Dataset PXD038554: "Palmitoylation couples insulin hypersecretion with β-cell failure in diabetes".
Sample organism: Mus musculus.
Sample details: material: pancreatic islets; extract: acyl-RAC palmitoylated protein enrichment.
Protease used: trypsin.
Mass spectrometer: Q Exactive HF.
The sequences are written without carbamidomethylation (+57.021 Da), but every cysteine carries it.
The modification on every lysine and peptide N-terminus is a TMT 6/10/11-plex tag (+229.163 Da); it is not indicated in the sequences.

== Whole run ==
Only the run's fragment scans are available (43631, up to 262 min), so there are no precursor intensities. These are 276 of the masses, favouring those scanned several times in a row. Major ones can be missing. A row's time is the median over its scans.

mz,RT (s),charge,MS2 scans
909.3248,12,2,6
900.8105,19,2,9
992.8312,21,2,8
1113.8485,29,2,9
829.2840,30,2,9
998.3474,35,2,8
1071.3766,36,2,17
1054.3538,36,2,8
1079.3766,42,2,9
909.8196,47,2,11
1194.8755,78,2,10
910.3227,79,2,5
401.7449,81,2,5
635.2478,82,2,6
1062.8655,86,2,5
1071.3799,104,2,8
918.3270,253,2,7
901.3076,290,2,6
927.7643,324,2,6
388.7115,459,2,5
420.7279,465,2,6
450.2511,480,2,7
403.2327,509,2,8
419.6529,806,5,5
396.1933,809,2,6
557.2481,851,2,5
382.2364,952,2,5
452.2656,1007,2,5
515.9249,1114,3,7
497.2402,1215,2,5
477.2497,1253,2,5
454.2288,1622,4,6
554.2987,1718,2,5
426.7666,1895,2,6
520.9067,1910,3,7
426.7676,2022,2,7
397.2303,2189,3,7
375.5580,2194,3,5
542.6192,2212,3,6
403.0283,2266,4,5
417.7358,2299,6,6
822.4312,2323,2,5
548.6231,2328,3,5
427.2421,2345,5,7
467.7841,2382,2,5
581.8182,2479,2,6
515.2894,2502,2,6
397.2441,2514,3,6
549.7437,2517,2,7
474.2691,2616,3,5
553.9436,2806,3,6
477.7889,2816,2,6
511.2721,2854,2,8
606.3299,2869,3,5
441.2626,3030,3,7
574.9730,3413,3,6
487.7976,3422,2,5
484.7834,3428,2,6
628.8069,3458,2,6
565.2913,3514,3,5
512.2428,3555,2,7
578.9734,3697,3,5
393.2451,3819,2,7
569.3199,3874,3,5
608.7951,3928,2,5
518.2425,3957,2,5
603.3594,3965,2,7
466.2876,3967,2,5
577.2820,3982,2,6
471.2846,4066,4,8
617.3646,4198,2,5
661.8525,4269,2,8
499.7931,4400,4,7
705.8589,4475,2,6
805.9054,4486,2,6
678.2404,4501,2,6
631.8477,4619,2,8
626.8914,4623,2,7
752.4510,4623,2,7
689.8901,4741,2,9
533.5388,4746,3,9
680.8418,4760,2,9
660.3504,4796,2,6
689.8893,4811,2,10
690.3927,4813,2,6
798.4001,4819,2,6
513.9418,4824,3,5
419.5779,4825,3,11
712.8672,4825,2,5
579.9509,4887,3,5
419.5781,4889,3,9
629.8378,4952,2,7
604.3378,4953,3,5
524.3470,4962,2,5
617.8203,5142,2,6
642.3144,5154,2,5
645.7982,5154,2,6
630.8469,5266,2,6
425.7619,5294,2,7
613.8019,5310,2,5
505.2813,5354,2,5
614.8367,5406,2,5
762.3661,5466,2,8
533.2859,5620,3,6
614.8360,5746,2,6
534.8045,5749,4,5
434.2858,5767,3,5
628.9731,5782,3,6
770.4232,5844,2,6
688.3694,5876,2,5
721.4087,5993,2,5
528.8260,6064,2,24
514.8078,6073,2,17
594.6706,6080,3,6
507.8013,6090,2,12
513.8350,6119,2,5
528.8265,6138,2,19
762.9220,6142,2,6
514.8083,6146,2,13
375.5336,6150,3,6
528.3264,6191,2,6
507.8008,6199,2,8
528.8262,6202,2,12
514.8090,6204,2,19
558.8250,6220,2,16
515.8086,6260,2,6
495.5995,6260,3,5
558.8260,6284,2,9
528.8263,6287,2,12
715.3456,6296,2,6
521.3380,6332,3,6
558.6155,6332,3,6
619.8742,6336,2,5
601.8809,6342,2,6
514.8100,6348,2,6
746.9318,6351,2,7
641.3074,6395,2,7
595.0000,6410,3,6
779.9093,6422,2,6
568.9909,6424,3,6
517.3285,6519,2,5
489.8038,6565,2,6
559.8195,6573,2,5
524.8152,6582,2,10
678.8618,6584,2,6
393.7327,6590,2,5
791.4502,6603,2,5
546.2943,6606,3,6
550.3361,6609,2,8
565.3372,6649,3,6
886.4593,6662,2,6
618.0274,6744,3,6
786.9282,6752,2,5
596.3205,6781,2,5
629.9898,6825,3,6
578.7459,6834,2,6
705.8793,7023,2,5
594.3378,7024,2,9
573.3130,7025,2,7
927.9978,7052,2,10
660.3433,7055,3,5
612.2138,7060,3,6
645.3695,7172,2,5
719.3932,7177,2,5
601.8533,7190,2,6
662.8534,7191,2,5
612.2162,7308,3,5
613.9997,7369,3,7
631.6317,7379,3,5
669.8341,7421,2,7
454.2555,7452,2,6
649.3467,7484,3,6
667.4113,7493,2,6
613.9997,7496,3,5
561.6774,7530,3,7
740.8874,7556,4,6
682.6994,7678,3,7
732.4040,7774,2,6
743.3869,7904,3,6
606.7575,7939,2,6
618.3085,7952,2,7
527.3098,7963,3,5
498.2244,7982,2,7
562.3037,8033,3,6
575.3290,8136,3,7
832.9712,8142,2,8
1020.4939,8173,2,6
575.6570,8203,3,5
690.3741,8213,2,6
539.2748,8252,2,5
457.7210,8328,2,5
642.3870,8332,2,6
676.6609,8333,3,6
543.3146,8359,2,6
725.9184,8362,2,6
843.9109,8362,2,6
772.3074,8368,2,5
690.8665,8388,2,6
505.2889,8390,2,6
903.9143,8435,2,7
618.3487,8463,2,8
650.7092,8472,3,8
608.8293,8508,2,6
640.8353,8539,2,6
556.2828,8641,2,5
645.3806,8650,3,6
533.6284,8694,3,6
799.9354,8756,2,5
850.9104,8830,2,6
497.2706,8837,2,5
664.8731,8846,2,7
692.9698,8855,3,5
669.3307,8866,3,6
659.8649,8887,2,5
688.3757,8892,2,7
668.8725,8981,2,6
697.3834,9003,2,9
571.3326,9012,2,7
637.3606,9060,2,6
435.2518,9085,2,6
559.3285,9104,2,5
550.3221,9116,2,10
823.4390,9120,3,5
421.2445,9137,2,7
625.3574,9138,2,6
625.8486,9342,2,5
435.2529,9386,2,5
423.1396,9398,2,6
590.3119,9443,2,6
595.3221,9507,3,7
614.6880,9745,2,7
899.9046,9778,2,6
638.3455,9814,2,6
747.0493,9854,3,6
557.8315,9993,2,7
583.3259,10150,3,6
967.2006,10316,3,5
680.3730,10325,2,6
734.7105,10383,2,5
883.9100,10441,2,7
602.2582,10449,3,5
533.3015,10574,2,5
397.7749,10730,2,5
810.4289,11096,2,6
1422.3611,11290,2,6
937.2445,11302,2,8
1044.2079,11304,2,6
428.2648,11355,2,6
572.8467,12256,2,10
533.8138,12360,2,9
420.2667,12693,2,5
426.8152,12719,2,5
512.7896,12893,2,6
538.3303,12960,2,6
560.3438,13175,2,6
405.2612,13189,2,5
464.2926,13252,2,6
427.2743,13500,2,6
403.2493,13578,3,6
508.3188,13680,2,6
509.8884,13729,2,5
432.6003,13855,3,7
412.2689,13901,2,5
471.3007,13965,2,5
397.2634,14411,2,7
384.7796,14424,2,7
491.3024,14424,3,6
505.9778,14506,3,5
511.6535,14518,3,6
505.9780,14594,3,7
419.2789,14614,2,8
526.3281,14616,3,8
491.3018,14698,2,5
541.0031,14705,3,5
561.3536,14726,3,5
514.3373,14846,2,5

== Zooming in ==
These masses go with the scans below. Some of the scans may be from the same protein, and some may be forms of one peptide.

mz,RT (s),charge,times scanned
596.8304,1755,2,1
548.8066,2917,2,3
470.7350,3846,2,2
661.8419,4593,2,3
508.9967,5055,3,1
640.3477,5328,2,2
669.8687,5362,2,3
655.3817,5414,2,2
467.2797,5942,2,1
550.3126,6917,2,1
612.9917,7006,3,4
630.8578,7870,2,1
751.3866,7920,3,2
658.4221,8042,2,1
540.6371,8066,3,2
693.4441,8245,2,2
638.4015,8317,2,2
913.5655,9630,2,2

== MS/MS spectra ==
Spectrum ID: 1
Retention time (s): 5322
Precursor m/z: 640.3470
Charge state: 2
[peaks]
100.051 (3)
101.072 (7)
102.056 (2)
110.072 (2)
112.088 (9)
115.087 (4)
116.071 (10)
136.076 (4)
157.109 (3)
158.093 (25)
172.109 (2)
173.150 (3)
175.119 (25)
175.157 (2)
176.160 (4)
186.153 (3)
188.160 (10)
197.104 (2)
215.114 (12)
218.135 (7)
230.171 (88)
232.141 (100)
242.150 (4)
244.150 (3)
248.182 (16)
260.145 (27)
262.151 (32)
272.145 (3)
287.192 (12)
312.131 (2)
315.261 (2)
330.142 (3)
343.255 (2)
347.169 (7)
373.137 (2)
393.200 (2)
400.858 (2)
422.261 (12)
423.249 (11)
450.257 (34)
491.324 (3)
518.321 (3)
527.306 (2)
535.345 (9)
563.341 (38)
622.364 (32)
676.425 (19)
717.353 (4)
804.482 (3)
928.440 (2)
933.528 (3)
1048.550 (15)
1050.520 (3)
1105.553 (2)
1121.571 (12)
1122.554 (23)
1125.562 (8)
Possible identities:
1) GYILQEDGR | 0.99
Marked peaks:
232.141 y2
230.171 cleaved tag
563.341 b3
450.257 b2
158.093 y1-NH3
175.119 y1
676.425 b4
1048.550 b7
287.192 b1
422.261 a2
215.114 y2-NH3
112.088 immonium R-NH3
535.345 a3
347.169 y3
101.072 immonium Q
717.353 y6
136.076 immonium Y
242.150 internal-LQ
804.482 b5
933.528 b6
157.109 y1-H2O
330.142 y3-NH3
373.137 internal-QED
102.056 immonium E

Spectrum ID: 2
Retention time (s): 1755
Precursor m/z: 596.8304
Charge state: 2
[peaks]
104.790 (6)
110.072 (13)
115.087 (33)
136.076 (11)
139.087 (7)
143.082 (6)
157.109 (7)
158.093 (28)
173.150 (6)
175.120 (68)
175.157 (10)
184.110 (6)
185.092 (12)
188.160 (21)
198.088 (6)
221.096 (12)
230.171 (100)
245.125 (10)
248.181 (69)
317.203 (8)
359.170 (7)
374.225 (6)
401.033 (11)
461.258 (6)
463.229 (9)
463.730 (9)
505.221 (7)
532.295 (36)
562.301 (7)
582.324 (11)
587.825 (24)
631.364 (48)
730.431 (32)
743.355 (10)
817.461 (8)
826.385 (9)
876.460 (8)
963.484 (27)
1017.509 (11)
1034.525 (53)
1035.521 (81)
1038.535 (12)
Possible identities:
1) SGSAVVSGGSR | 0.99
Marked peaks:
230.171 cleaved tag
175.120 y1
631.364 b5
532.295 b4
730.431 b6
158.093 y1-NH3
587.825 precursor-H2O²⁺
245.125 y2-NH3
463.229 y5
817.461 b7
876.460 y10
317.203 b1
562.301 y6
157.109 y1-H2O
359.170 y4-NH3
461.258 b3
374.225 b2

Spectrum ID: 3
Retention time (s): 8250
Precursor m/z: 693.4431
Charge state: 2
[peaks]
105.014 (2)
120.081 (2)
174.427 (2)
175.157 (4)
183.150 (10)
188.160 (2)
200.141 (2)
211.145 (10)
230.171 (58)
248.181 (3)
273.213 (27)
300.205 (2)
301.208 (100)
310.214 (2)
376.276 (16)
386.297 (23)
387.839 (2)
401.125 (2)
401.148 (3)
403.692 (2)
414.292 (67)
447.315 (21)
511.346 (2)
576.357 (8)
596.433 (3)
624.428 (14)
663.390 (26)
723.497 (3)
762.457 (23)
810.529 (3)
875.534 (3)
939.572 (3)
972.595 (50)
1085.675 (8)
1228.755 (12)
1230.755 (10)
Possible identities:
1) ALPIVSEAK | 0.99
Marked peaks:
301.208 b1
414.292 b2
230.171 cleaved tag
972.595 y7
273.213 a1
663.390 y4
762.457 y5
386.297 a2
447.315 y2
376.276 y1
624.428 b4
183.150 internal-LP-CO
211.145 internal-LP
576.357 y3
1085.675 y8
723.497 b5
939.572 b7
810.529 b6
875.534 y6
596.433 a4
511.346 b3
310.214 internal-PIV

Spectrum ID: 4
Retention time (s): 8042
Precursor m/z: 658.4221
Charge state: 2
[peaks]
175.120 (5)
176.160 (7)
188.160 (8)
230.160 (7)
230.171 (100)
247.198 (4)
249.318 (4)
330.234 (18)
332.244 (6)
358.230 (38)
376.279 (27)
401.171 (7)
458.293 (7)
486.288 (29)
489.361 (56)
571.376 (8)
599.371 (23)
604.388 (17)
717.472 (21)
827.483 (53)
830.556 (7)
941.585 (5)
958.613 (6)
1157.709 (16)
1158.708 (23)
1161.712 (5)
Possible identities:
1) QQLLDIK | 0.99
Marked peaks:
230.171 cleaved tag
489.361 y2
827.483 b5
358.230 b1
486.288 b2
376.279 y1
599.371 b3
717.472 y4
330.234 a1
604.388 y3
571.376 a3
830.556 y5
458.293 a2
958.613 y6
941.585 y6-NH3

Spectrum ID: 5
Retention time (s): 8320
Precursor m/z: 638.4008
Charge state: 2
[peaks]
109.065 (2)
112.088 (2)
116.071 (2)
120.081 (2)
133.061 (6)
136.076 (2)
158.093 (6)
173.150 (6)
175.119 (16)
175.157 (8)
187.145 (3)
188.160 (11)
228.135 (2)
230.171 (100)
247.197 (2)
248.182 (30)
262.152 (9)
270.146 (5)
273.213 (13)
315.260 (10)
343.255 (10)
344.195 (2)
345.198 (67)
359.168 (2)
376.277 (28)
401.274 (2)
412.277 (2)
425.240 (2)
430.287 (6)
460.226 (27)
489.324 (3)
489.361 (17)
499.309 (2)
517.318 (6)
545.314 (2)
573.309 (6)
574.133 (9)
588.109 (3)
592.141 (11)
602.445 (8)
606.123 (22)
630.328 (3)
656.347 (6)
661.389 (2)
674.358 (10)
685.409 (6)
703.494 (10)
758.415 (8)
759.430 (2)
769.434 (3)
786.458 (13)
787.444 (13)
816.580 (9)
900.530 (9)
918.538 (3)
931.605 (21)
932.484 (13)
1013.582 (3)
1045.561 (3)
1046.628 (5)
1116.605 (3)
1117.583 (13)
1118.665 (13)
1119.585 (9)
Possible identities:
1) N[Deamidated]DITLLK | 0.99
Marked peaks:
230.171 cleaved tag
345.198 b1
376.277 y1
460.226 b2
931.605 y6
489.361 y2
787.444 b5
703.494 y4
674.358 b4
900.530 b6
816.580 y5
602.445 y3
573.309 b3
656.347 b4-H2O
769.434 b5-H2O
545.314 a3

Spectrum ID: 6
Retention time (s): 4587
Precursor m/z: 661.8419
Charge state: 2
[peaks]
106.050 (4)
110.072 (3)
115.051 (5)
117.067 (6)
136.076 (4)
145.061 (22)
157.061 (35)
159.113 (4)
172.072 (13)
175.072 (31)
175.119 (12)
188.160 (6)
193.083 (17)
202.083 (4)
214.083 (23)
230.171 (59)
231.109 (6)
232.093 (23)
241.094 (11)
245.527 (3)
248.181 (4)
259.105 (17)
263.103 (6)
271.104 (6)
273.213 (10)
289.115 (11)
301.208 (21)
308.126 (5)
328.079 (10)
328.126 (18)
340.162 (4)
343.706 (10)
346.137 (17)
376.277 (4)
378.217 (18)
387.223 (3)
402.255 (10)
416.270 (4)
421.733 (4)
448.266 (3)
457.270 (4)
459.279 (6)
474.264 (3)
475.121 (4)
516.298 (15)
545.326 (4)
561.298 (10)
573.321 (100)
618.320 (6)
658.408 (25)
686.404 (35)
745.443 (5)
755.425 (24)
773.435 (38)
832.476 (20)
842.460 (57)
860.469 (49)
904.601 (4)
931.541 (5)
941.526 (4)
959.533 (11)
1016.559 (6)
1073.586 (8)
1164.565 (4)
Possible identities:
1) ATGGGLSSVGGGSS | 0.99
Marked peaks:
573.321 b5
230.171 cleaved tag
842.460 b8-H2O
860.469 b8
773.435 b7
686.404 b6
175.072 y2-H2O
658.408 a6
755.425 b7-H2O
232.093 y3-H2O
145.061 internal-GS
301.208 b1
832.476 a8
193.083 y2
346.137 y5-H2O
259.105 internal-GGGS
516.298 b4
172.072 internal-GGG
959.533 b9
289.115 y4-H2O
273.213 a1
402.255 b2
1073.586 b11
459.279 b3
117.067 internal-GS-CO
1016.559 b10
745.443 a7
115.051 internal-GG
931.541 a9
202.083 internal-GGS
106.050 y1
941.526 b9-H2O
545.326 a5
387.223 internal-LSSV

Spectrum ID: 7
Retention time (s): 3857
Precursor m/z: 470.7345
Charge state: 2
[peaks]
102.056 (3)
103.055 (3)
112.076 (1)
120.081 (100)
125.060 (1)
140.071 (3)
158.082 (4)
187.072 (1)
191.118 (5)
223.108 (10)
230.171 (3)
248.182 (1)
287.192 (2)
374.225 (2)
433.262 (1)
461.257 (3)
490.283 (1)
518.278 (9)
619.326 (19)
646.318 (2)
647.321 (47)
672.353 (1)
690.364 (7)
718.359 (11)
Possible identities:
1) GSSGEAFG | 0.99
Marked peaks:
120.081 immonium F
647.321 b5
619.326 a5
718.359 b6
223.108 y2
518.278 b4
690.364 a6
230.171 cleaved tag
102.056 immonium E
461.257 b3
374.225 b2
287.192 b1
433.262 a3
490.283 a4
187.072 internal-GE

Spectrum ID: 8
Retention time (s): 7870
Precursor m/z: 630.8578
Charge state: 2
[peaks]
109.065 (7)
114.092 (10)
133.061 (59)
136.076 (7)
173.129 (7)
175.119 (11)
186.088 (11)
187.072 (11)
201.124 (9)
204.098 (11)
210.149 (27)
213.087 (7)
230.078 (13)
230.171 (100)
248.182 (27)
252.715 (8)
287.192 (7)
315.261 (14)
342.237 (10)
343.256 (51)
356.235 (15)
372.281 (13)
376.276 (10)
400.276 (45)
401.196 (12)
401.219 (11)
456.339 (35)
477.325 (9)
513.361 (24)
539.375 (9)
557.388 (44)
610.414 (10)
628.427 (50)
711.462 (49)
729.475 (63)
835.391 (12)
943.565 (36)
Possible identities:
1) ILTATVDNAN | 0.99
Marked peaks:
230.171 cleaved tag
729.475 b5
133.061 y1
343.256 b1
628.427 b4
711.462 b5-H2O
557.388 b3
943.565 b7
456.339 b2
315.261 a1
230.078 internal-DN
204.098 y2
187.072 y2-NH3
186.088 y2-H2O
610.414 b4-H2O
201.124 internal-TV
539.375 b3-H2O
173.129 internal-TV-CO

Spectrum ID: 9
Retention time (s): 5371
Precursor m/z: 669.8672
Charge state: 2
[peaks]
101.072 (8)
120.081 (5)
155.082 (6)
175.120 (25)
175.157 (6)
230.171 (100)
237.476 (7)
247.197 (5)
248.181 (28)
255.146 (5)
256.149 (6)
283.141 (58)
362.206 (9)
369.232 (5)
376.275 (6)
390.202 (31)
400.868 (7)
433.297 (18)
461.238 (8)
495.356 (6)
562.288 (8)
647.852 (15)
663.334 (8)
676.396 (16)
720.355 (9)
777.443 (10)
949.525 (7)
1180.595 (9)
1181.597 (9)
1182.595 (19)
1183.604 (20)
Possible identities:
1) CATTGWGK | 0.99
Marked peaks:
230.171 cleaved tag
390.202 b1
433.297 y2
676.396 y4
777.443 y5
720.355 b5
362.206 a1
562.288 b3
461.238 b2
663.334 b4
949.525 y7
376.275 y1

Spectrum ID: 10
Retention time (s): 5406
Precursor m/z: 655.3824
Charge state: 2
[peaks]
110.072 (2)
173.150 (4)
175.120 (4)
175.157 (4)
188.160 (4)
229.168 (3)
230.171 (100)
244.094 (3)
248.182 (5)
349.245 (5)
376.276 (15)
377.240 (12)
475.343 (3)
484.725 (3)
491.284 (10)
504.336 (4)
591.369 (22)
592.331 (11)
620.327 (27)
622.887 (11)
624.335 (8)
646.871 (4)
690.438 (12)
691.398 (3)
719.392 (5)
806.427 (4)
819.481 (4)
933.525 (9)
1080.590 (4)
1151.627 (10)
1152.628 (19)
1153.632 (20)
Possible identities:
1) FNEVSQK | 0.99
Marked peaks:
230.171 cleaved tag
620.327 b3
591.369 y3
376.276 y1
377.240 b1
690.438 y4
592.331 a3
491.284 b2
933.525 y6
719.392 b4
349.245 a1
646.871 precursor-NH3²⁺
806.427 b5
819.481 y5
504.336 y2
244.094 internal-NE
691.398 a4

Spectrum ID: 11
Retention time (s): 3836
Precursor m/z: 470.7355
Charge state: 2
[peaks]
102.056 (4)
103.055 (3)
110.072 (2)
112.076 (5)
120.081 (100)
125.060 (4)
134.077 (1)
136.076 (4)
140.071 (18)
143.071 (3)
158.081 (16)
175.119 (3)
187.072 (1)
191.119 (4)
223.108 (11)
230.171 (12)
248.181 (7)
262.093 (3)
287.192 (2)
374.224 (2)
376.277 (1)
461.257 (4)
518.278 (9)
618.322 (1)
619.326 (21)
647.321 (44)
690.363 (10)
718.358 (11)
The same precursor as scan 7 and at about the same time. Shared peaks include that scan's b1, b2, b3, b4, b5, b6 and y2.
Possible identities:
1) GSSGEAFG | 0.99
Marked peaks:
120.081 immonium F
647.321 b5
619.326 a5
230.171 cleaved tag
718.358 b6
223.108 y2
690.363 a6
518.278 b4
102.056 immonium E
461.257 b3
287.192 b1
374.224 b2
187.072 internal-GE

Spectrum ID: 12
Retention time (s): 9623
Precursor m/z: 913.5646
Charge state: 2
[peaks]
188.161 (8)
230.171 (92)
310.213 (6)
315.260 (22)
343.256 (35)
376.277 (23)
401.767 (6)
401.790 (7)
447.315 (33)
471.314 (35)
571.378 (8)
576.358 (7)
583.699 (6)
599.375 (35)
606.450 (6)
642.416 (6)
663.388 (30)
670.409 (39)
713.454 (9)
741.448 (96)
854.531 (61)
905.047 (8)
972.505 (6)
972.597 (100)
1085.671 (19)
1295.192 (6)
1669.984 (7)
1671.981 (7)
Relative to scan 3, the neutral mass is about 440.24 Da heavier. Shared peaks include that scan's y1, y2, y3, y4, y7 and y8. Shifted by that mass: that scan's b1 to 741.448 (b5 here), b2 to 854.531 (b6 here).
Possible identities:
1) LQQAALPIVSEAK | 0.99
Marked peaks:
972.597 y7
741.448 b5
230.171 cleaved tag
854.531 b6
670.409 b4
471.314 b2
599.375 b3
343.256 b1
447.315 y2
663.388 y4
376.277 y1
315.260 a1
1085.671 y8
713.454 a5
571.378 a3
905.047 precursor-NH3²⁺
576.358 y3
642.416 a4
310.213 internal-PIV

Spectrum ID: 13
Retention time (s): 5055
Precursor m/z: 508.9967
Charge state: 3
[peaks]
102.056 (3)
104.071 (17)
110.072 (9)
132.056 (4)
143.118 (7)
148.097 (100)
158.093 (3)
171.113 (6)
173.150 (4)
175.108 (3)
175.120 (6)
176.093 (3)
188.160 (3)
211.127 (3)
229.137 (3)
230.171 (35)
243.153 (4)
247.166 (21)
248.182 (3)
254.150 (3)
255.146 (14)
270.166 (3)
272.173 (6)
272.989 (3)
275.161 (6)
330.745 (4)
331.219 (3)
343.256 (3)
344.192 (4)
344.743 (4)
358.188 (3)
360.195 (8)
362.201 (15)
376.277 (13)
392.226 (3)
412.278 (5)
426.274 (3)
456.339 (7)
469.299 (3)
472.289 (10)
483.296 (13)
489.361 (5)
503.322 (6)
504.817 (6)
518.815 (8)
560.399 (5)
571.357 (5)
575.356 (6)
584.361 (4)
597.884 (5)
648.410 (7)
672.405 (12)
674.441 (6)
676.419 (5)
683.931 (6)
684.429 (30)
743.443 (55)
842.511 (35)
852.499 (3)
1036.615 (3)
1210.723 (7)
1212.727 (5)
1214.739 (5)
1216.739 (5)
Possible identities:
1) TKYNALK | 0.90
Marked peaks:
230.171 cleaved tag
376.277 y1
483.296 b4²⁺
518.815 b5²⁺
575.356 b6²⁺
503.322 precursor-NH3³⁺
674.441 y4
489.361 y2
560.399 y3
597.884 y6²⁺
344.743 b2²⁺
331.219 b1
426.274 b3²⁺
1036.615 b5

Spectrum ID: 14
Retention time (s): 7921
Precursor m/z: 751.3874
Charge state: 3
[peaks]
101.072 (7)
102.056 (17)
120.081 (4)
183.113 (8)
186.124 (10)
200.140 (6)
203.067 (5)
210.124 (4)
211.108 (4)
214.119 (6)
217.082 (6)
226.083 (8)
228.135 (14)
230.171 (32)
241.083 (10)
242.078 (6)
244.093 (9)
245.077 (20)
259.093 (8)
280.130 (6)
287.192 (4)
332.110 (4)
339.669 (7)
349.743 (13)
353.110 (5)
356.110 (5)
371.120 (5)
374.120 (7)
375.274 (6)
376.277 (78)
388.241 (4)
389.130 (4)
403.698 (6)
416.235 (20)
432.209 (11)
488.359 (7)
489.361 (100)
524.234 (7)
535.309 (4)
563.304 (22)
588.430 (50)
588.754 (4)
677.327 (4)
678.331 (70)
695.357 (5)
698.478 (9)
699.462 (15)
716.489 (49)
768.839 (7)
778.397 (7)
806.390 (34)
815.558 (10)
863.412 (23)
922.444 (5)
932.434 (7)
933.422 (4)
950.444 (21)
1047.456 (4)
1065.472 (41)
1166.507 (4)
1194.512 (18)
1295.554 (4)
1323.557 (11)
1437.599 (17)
Possible identities:
1) GEFDQGSDEENVQVLK | 0.99
Marked peaks:
489.361 y2
376.277 y1
678.331 b4
588.430 y3
716.489 y4
1065.472 b8
806.390 b5
230.171 cleaved tag
863.412 b6
563.304 b3
950.444 b7
416.235 b2
245.077 internal-DE
1194.512 b9
1437.599 b11
102.056 immonium E
699.462 y4-NH3
228.135 internal-VQ
1323.557 b10
186.124 internal-NV-CO
241.083 internal-EE-H2O
815.558 y5
698.478 y4-H2O
244.093 internal-DQ
259.093 internal-EE
101.072 immonium Q
778.397 a5
932.434 b7-H2O
374.120 internal-DEE
217.082 internal-DE-CO
214.119 internal-NV
200.140 internal-VQ-CO
922.444 a7
203.067 internal-SD
356.110 internal-DEE-H2O
1047.456 b8-H2O
933.422 b7-NH3
535.309 a3
332.110 internal-SDE
287.192 b1
389.130 internal-GSDE
388.241 a2
1295.554 a10
120.081 immonium F

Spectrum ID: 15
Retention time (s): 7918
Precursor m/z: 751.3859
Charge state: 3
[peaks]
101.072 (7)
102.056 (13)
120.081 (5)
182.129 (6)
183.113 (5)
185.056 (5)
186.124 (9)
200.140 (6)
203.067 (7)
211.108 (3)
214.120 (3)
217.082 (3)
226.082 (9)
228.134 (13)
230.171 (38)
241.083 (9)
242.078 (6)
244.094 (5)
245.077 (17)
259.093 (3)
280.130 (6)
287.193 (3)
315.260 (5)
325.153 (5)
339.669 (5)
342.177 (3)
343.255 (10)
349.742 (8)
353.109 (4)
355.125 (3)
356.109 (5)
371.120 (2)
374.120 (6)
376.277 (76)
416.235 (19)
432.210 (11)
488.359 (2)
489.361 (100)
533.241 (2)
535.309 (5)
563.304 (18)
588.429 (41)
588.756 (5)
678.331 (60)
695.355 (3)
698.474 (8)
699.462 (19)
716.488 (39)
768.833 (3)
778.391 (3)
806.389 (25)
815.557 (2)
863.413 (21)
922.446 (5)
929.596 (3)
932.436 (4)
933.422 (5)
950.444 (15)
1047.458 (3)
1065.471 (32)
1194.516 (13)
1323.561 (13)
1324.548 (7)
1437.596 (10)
Same precursor as scan 14 and at about the same time. The peaks in common include that scan's b9, b10, b11, y1, y2, y3, y4 and y5.
Possible identities:
1) GEFDQGSDEENVQVLK | 0.99
Marked peaks:
489.361 y2
376.277 y1
678.331 b4
588.429 y3
716.488 y4
230.171 cleaved tag
1065.471 b8
806.389 b5
863.413 b6
699.462 y4-NH3
416.235 b2
563.304 b3
245.077 internal-DE
950.444 b7
102.056 immonium E
1194.516 b9
228.134 internal-VQ
1323.561 b10
1437.596 b11
241.083 internal-EE-H2O
186.124 internal-NV-CO
698.474 y4-H2O
101.072 immonium Q
203.067 internal-SD
200.140 internal-VQ-CO
374.120 internal-DEE
120.081 immonium F
933.422 b7-NH3
922.446 a7
244.094 internal-DQ
185.056 internal-SD-H2O
356.109 internal-DEE-H2O
535.309 a3
932.436 b7-H2O
214.120 internal-NV
342.177 internal-NVQ
1047.458 b8-H2O
929.596 y6
259.093 internal-EE
778.391 a5
217.082 internal-DE-CO
287.193 b1
815.557 y5

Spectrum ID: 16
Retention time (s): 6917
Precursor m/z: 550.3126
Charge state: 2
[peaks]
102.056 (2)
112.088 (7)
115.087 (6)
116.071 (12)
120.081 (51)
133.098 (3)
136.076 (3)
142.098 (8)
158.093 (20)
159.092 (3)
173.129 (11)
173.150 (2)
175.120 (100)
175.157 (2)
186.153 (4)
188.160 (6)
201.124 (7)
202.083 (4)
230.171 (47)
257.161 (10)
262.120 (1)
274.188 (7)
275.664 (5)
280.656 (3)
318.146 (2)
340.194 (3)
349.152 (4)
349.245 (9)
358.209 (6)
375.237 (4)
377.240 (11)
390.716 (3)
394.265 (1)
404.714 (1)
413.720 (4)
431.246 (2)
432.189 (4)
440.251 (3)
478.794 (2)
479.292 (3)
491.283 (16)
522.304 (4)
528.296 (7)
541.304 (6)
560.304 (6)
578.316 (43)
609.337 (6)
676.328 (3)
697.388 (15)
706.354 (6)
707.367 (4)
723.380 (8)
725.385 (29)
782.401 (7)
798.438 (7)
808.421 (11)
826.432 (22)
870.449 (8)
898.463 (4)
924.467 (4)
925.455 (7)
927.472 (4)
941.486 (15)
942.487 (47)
Possible identities:
1) FNSFTVR | 0.99
Marked peaks:
175.120 y1
120.081 immonium F
230.171 cleaved tag
578.316 b3
725.385 b4
826.432 b5
158.093 y1-NH3
491.283 b2
697.388 a4
808.421 b5-H2O
377.240 b1
173.129 internal-TV-CO
257.161 y2-NH3
349.245 a1
723.380 y6
112.088 immonium R-NH3
274.188 y2
798.438 a5
201.124 internal-TV
358.209 y3-NH3
560.304 b3-H2O
609.337 y5
541.304 precursor-H2O²⁺
706.354 y6-NH3
522.304 y4
375.237 y3
202.083 internal-NS
707.367 b4-H2O
349.152 internal-NSF

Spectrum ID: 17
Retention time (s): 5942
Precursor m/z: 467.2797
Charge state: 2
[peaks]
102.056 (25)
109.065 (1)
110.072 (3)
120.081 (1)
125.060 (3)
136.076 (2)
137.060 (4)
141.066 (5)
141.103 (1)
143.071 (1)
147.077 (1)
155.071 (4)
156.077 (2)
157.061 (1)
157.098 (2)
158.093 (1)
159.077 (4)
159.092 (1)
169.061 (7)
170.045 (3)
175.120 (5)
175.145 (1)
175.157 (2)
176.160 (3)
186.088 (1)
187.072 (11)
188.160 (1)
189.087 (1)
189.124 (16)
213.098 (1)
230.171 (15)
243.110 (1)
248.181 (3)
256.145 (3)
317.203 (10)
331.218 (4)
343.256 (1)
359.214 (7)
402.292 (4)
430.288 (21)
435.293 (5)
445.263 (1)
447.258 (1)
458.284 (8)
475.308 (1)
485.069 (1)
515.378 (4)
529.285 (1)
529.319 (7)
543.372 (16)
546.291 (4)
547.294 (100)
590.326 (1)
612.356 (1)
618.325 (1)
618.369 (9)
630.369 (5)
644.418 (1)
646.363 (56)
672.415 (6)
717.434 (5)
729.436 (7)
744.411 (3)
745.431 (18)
Possible identities:
1) TTDVVVA | 0.80
Marked peaks:
547.294 b3
646.363 b4
745.431 b5
189.124 y2
230.171 cleaved tag
618.369 a4
717.434 a5
331.218 b1
529.285 b3-H2O

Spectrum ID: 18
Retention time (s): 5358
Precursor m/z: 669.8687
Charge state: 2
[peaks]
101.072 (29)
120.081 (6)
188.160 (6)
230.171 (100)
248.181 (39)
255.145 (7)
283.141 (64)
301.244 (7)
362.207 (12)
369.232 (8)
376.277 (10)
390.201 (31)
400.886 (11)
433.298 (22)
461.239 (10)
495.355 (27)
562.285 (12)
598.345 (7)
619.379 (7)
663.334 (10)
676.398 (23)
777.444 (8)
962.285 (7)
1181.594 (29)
Same precursor as scan 9 and at about the same time. The peaks in common include that scan's b1, b2, b3, b4, y1, y2, y4 and y5.
Possible identities:
1) CATTGWGK | 0.99
Marked peaks:
230.171 cleaved tag
390.201 b1
676.398 y4
433.298 y2
362.207 a1
562.285 b3
663.334 b4
376.277 y1
461.239 b2
777.444 y5
619.379 y3

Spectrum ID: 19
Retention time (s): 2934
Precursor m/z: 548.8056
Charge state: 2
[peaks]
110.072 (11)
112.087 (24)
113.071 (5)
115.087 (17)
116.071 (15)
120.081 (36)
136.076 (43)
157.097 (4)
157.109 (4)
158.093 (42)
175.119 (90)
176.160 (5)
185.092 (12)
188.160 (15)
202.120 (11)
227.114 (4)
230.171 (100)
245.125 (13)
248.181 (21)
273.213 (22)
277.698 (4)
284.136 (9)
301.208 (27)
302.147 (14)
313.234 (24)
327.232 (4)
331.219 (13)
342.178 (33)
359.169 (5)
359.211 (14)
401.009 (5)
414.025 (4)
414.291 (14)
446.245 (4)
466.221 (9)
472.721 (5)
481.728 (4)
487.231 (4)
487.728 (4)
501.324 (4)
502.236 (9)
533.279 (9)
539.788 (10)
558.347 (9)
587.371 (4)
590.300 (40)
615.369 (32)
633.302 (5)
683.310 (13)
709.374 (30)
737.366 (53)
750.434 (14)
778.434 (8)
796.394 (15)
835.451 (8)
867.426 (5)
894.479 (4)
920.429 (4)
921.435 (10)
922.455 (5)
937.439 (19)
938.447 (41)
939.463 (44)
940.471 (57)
Possible identities:
1) AISGGYGSR | 0.99
Marked peaks:
230.171 cleaved tag
175.119 y1
136.076 immonium Y
158.093 y1-NH3
615.369 b5
301.208 b1
112.087 immonium R-NH3
273.213 a1
796.394 y8
414.291 b2
750.434 a6
302.147 y3-NH3
683.310 y7
245.125 y2-NH3
558.347 b4
835.451 b7
778.434 b6
501.324 b3
157.109 y1-H2O
587.371 a5

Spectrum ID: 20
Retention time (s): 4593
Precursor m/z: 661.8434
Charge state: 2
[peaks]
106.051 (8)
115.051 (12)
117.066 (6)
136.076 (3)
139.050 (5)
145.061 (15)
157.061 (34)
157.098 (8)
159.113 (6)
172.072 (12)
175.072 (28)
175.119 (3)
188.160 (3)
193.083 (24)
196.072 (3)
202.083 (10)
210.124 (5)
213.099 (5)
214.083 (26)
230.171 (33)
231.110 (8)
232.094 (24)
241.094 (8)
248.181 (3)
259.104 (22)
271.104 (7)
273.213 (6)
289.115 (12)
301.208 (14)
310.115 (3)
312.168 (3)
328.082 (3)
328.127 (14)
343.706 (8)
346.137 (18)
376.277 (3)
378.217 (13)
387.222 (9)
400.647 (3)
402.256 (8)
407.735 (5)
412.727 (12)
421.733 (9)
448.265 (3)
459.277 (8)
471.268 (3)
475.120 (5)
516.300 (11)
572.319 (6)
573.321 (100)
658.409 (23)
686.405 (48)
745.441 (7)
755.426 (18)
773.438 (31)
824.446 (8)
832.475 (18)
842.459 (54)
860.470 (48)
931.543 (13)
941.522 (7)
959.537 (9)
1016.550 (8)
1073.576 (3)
Same precursor as scan 6 and at about the same time. The peaks in common include scan 6's b5, b6, b7, b8, b9, b11, y1 and y2.
Possible identities:
1) ATGGGLSSVGGGSS | 0.99
Marked peaks:
573.321 b5
842.459 b8-H2O
686.405 b6
860.470 b8
230.171 cleaved tag
773.438 b7
175.072 y2-H2O
232.094 y3-H2O
193.083 y2
658.409 a6
259.104 internal-GGGS
346.137 y5-H2O
832.475 a8
755.426 b7-H2O
145.061 internal-GS
301.208 b1
931.543 a9
172.072 internal-GGG
289.115 y4-H2O
115.051 internal-GG
516.300 b4
202.083 internal-GGS
959.537 b9
387.222 internal-LSSV
106.051 y1
459.277 b3
402.256 b2
157.098 internal-VG
941.522 b9-H2O
745.441 a7
273.213 a1
117.066 internal-GS-CO
1073.576 b11

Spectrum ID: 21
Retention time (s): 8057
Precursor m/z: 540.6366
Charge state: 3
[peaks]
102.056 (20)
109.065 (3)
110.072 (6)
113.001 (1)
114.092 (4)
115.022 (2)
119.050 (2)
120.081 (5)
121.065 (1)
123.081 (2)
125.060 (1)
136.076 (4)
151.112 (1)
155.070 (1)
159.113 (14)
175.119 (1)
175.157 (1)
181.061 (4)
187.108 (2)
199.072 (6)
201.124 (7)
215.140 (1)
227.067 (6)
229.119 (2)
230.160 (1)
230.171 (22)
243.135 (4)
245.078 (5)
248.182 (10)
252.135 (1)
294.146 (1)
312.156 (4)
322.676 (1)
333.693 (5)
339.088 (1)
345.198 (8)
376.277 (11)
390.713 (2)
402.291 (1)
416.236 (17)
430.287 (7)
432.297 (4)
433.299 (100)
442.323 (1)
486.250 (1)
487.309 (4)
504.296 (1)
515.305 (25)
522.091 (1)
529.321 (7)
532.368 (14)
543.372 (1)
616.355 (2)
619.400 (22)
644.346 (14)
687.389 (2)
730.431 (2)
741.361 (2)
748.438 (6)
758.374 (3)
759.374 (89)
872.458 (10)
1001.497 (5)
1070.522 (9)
Possible identities:
1) DAVEDLESVGK | 0.99
Marked peaks:
433.299 y2
759.374 b5
515.305 b3
619.400 y4
230.171 cleaved tag
102.056 immonium E
416.236 b2
532.368 y3
644.346 b4
159.113 internal-SV-CO
376.277 y1
872.458 b6
1070.522 b8-H2O
345.198 b1
201.124 internal-VE-CO
227.067 internal-ED-H2O
748.438 y5
245.078 internal-ED
1001.497 b7
243.135 internal-LE
487.309 a3
229.119 internal-VE
730.431 y5-H2O
187.108 internal-SV
741.361 b5-H2O
616.355 a4
215.140 internal-LE-CO

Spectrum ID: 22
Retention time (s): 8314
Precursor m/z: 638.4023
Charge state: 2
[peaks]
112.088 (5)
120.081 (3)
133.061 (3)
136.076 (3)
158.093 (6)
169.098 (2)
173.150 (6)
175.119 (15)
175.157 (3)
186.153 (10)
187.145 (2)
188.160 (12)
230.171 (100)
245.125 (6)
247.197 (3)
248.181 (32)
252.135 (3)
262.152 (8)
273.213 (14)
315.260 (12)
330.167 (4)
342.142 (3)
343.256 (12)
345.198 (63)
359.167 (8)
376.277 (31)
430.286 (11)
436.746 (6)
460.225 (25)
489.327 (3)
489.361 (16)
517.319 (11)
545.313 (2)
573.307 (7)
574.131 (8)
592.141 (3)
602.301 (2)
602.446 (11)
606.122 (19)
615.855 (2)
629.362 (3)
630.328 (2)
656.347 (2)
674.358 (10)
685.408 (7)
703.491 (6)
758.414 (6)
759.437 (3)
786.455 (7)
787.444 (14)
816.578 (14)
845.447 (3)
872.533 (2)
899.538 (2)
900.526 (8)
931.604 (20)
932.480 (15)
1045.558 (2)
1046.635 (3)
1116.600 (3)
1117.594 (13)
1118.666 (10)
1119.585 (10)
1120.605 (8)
The same precursor as scan 5 and at about the same time. The peaks in common include that scan's b5, b6, y1, y2, y3, y4, y5 and y6.
Possible identities:
1) N[Deamidated]DITLLK | 0.99
Marked peaks:
230.171 cleaved tag
345.198 b1
376.277 y1
460.225 b2
931.604 y6
489.361 y2
816.578 y5
787.444 b5
602.446 y3
674.358 b4
900.526 b6
573.307 b3
703.491 y4
330.167 internal-DIT
872.533 a6
656.347 b4-H2O
545.313 a3

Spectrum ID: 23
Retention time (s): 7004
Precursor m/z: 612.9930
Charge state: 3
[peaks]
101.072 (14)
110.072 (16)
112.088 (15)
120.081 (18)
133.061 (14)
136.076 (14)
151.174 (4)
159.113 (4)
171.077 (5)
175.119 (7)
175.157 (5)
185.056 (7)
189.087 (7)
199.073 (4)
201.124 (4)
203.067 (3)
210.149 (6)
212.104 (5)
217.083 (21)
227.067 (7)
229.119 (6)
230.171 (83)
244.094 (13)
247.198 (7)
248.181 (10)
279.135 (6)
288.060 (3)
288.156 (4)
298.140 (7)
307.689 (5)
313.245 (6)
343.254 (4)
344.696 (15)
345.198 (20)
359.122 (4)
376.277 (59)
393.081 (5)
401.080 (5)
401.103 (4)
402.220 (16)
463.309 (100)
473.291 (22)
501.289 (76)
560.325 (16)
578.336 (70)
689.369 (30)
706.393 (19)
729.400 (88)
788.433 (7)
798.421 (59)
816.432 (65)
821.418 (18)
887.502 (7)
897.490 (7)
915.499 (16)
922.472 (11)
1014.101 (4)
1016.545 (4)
Possible identities:
1) DGVLDSVTDQDSK | 0.99
Marked peaks:
463.309 y2
729.400 b5
230.171 cleaved tag
501.289 b3
578.336 y3
816.432 b6
376.277 y1
798.421 b6-H2O
689.369 y4-NH3
473.291 a3
217.083 internal-TD
345.198 b1
706.393 y4
821.418 y5
915.499 b7
560.325 y3-H2O
402.220 b2
344.696 y4-H2O²⁺
101.072 immonium Q
244.094 internal-DQ
922.472 y6
788.433 a6
189.087 internal-TD-CO
897.490 b7-H2O
185.056 internal-DS-H2O
887.502 a7
229.119 internal-LD
288.156 internal-SVT
1016.545 b8
201.124 internal-VT
199.073 internal-TD-H2O
359.122 internal-DQD
203.067 internal-DS

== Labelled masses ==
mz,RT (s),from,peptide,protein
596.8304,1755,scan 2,SGSAVVSGGSR,-
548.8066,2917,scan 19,AISGGYGSR,-
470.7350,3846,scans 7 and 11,GSSGEAFG,-
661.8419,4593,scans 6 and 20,ATGGGLSSVGGGSS,-
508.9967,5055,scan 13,TKYNALK,Ctrb1
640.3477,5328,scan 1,GYILQEDGR,Fbn1
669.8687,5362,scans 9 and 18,CATTGWGK,Ctrb1
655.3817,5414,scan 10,FNEVSQK,Fbn1
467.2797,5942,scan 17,TTDVVVA (uncertain),"Ctrb1, if the peptide is right"
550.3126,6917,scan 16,FNSFTVR,Ctrb1
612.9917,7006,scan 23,DGVLDSVTDQDSK,-
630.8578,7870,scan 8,ILTATVDNAN,-
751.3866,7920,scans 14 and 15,GEFDQGSDEENVQVLK,Ctrb1
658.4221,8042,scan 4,QQLLDIK,-
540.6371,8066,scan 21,DAVEDLESVGK,-
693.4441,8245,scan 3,ALPIVSEAK,Ctrb1
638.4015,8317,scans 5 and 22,N[Deamidated]DITLLK,Ctrb1
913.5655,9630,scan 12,LQQAALPIVSEAK,Ctrb1

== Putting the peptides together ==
- Scans 1 and 10: 2 peptides of Fibrillin-1 (Fbn1, Q61554). These scans cover residues 279-285 and 2475-2483 of its 2873 residues.
- Scans 3, 5, 9, 12, 13, 14, 15, 16, 18 and 22: 7 peptides of Chymotrypsinogen B (Ctrb1, Q9CR35). These scans cover residues 87-102, 112-125, 154-168 and 173-185 of its 263 residues. Scan 17 may belong here too.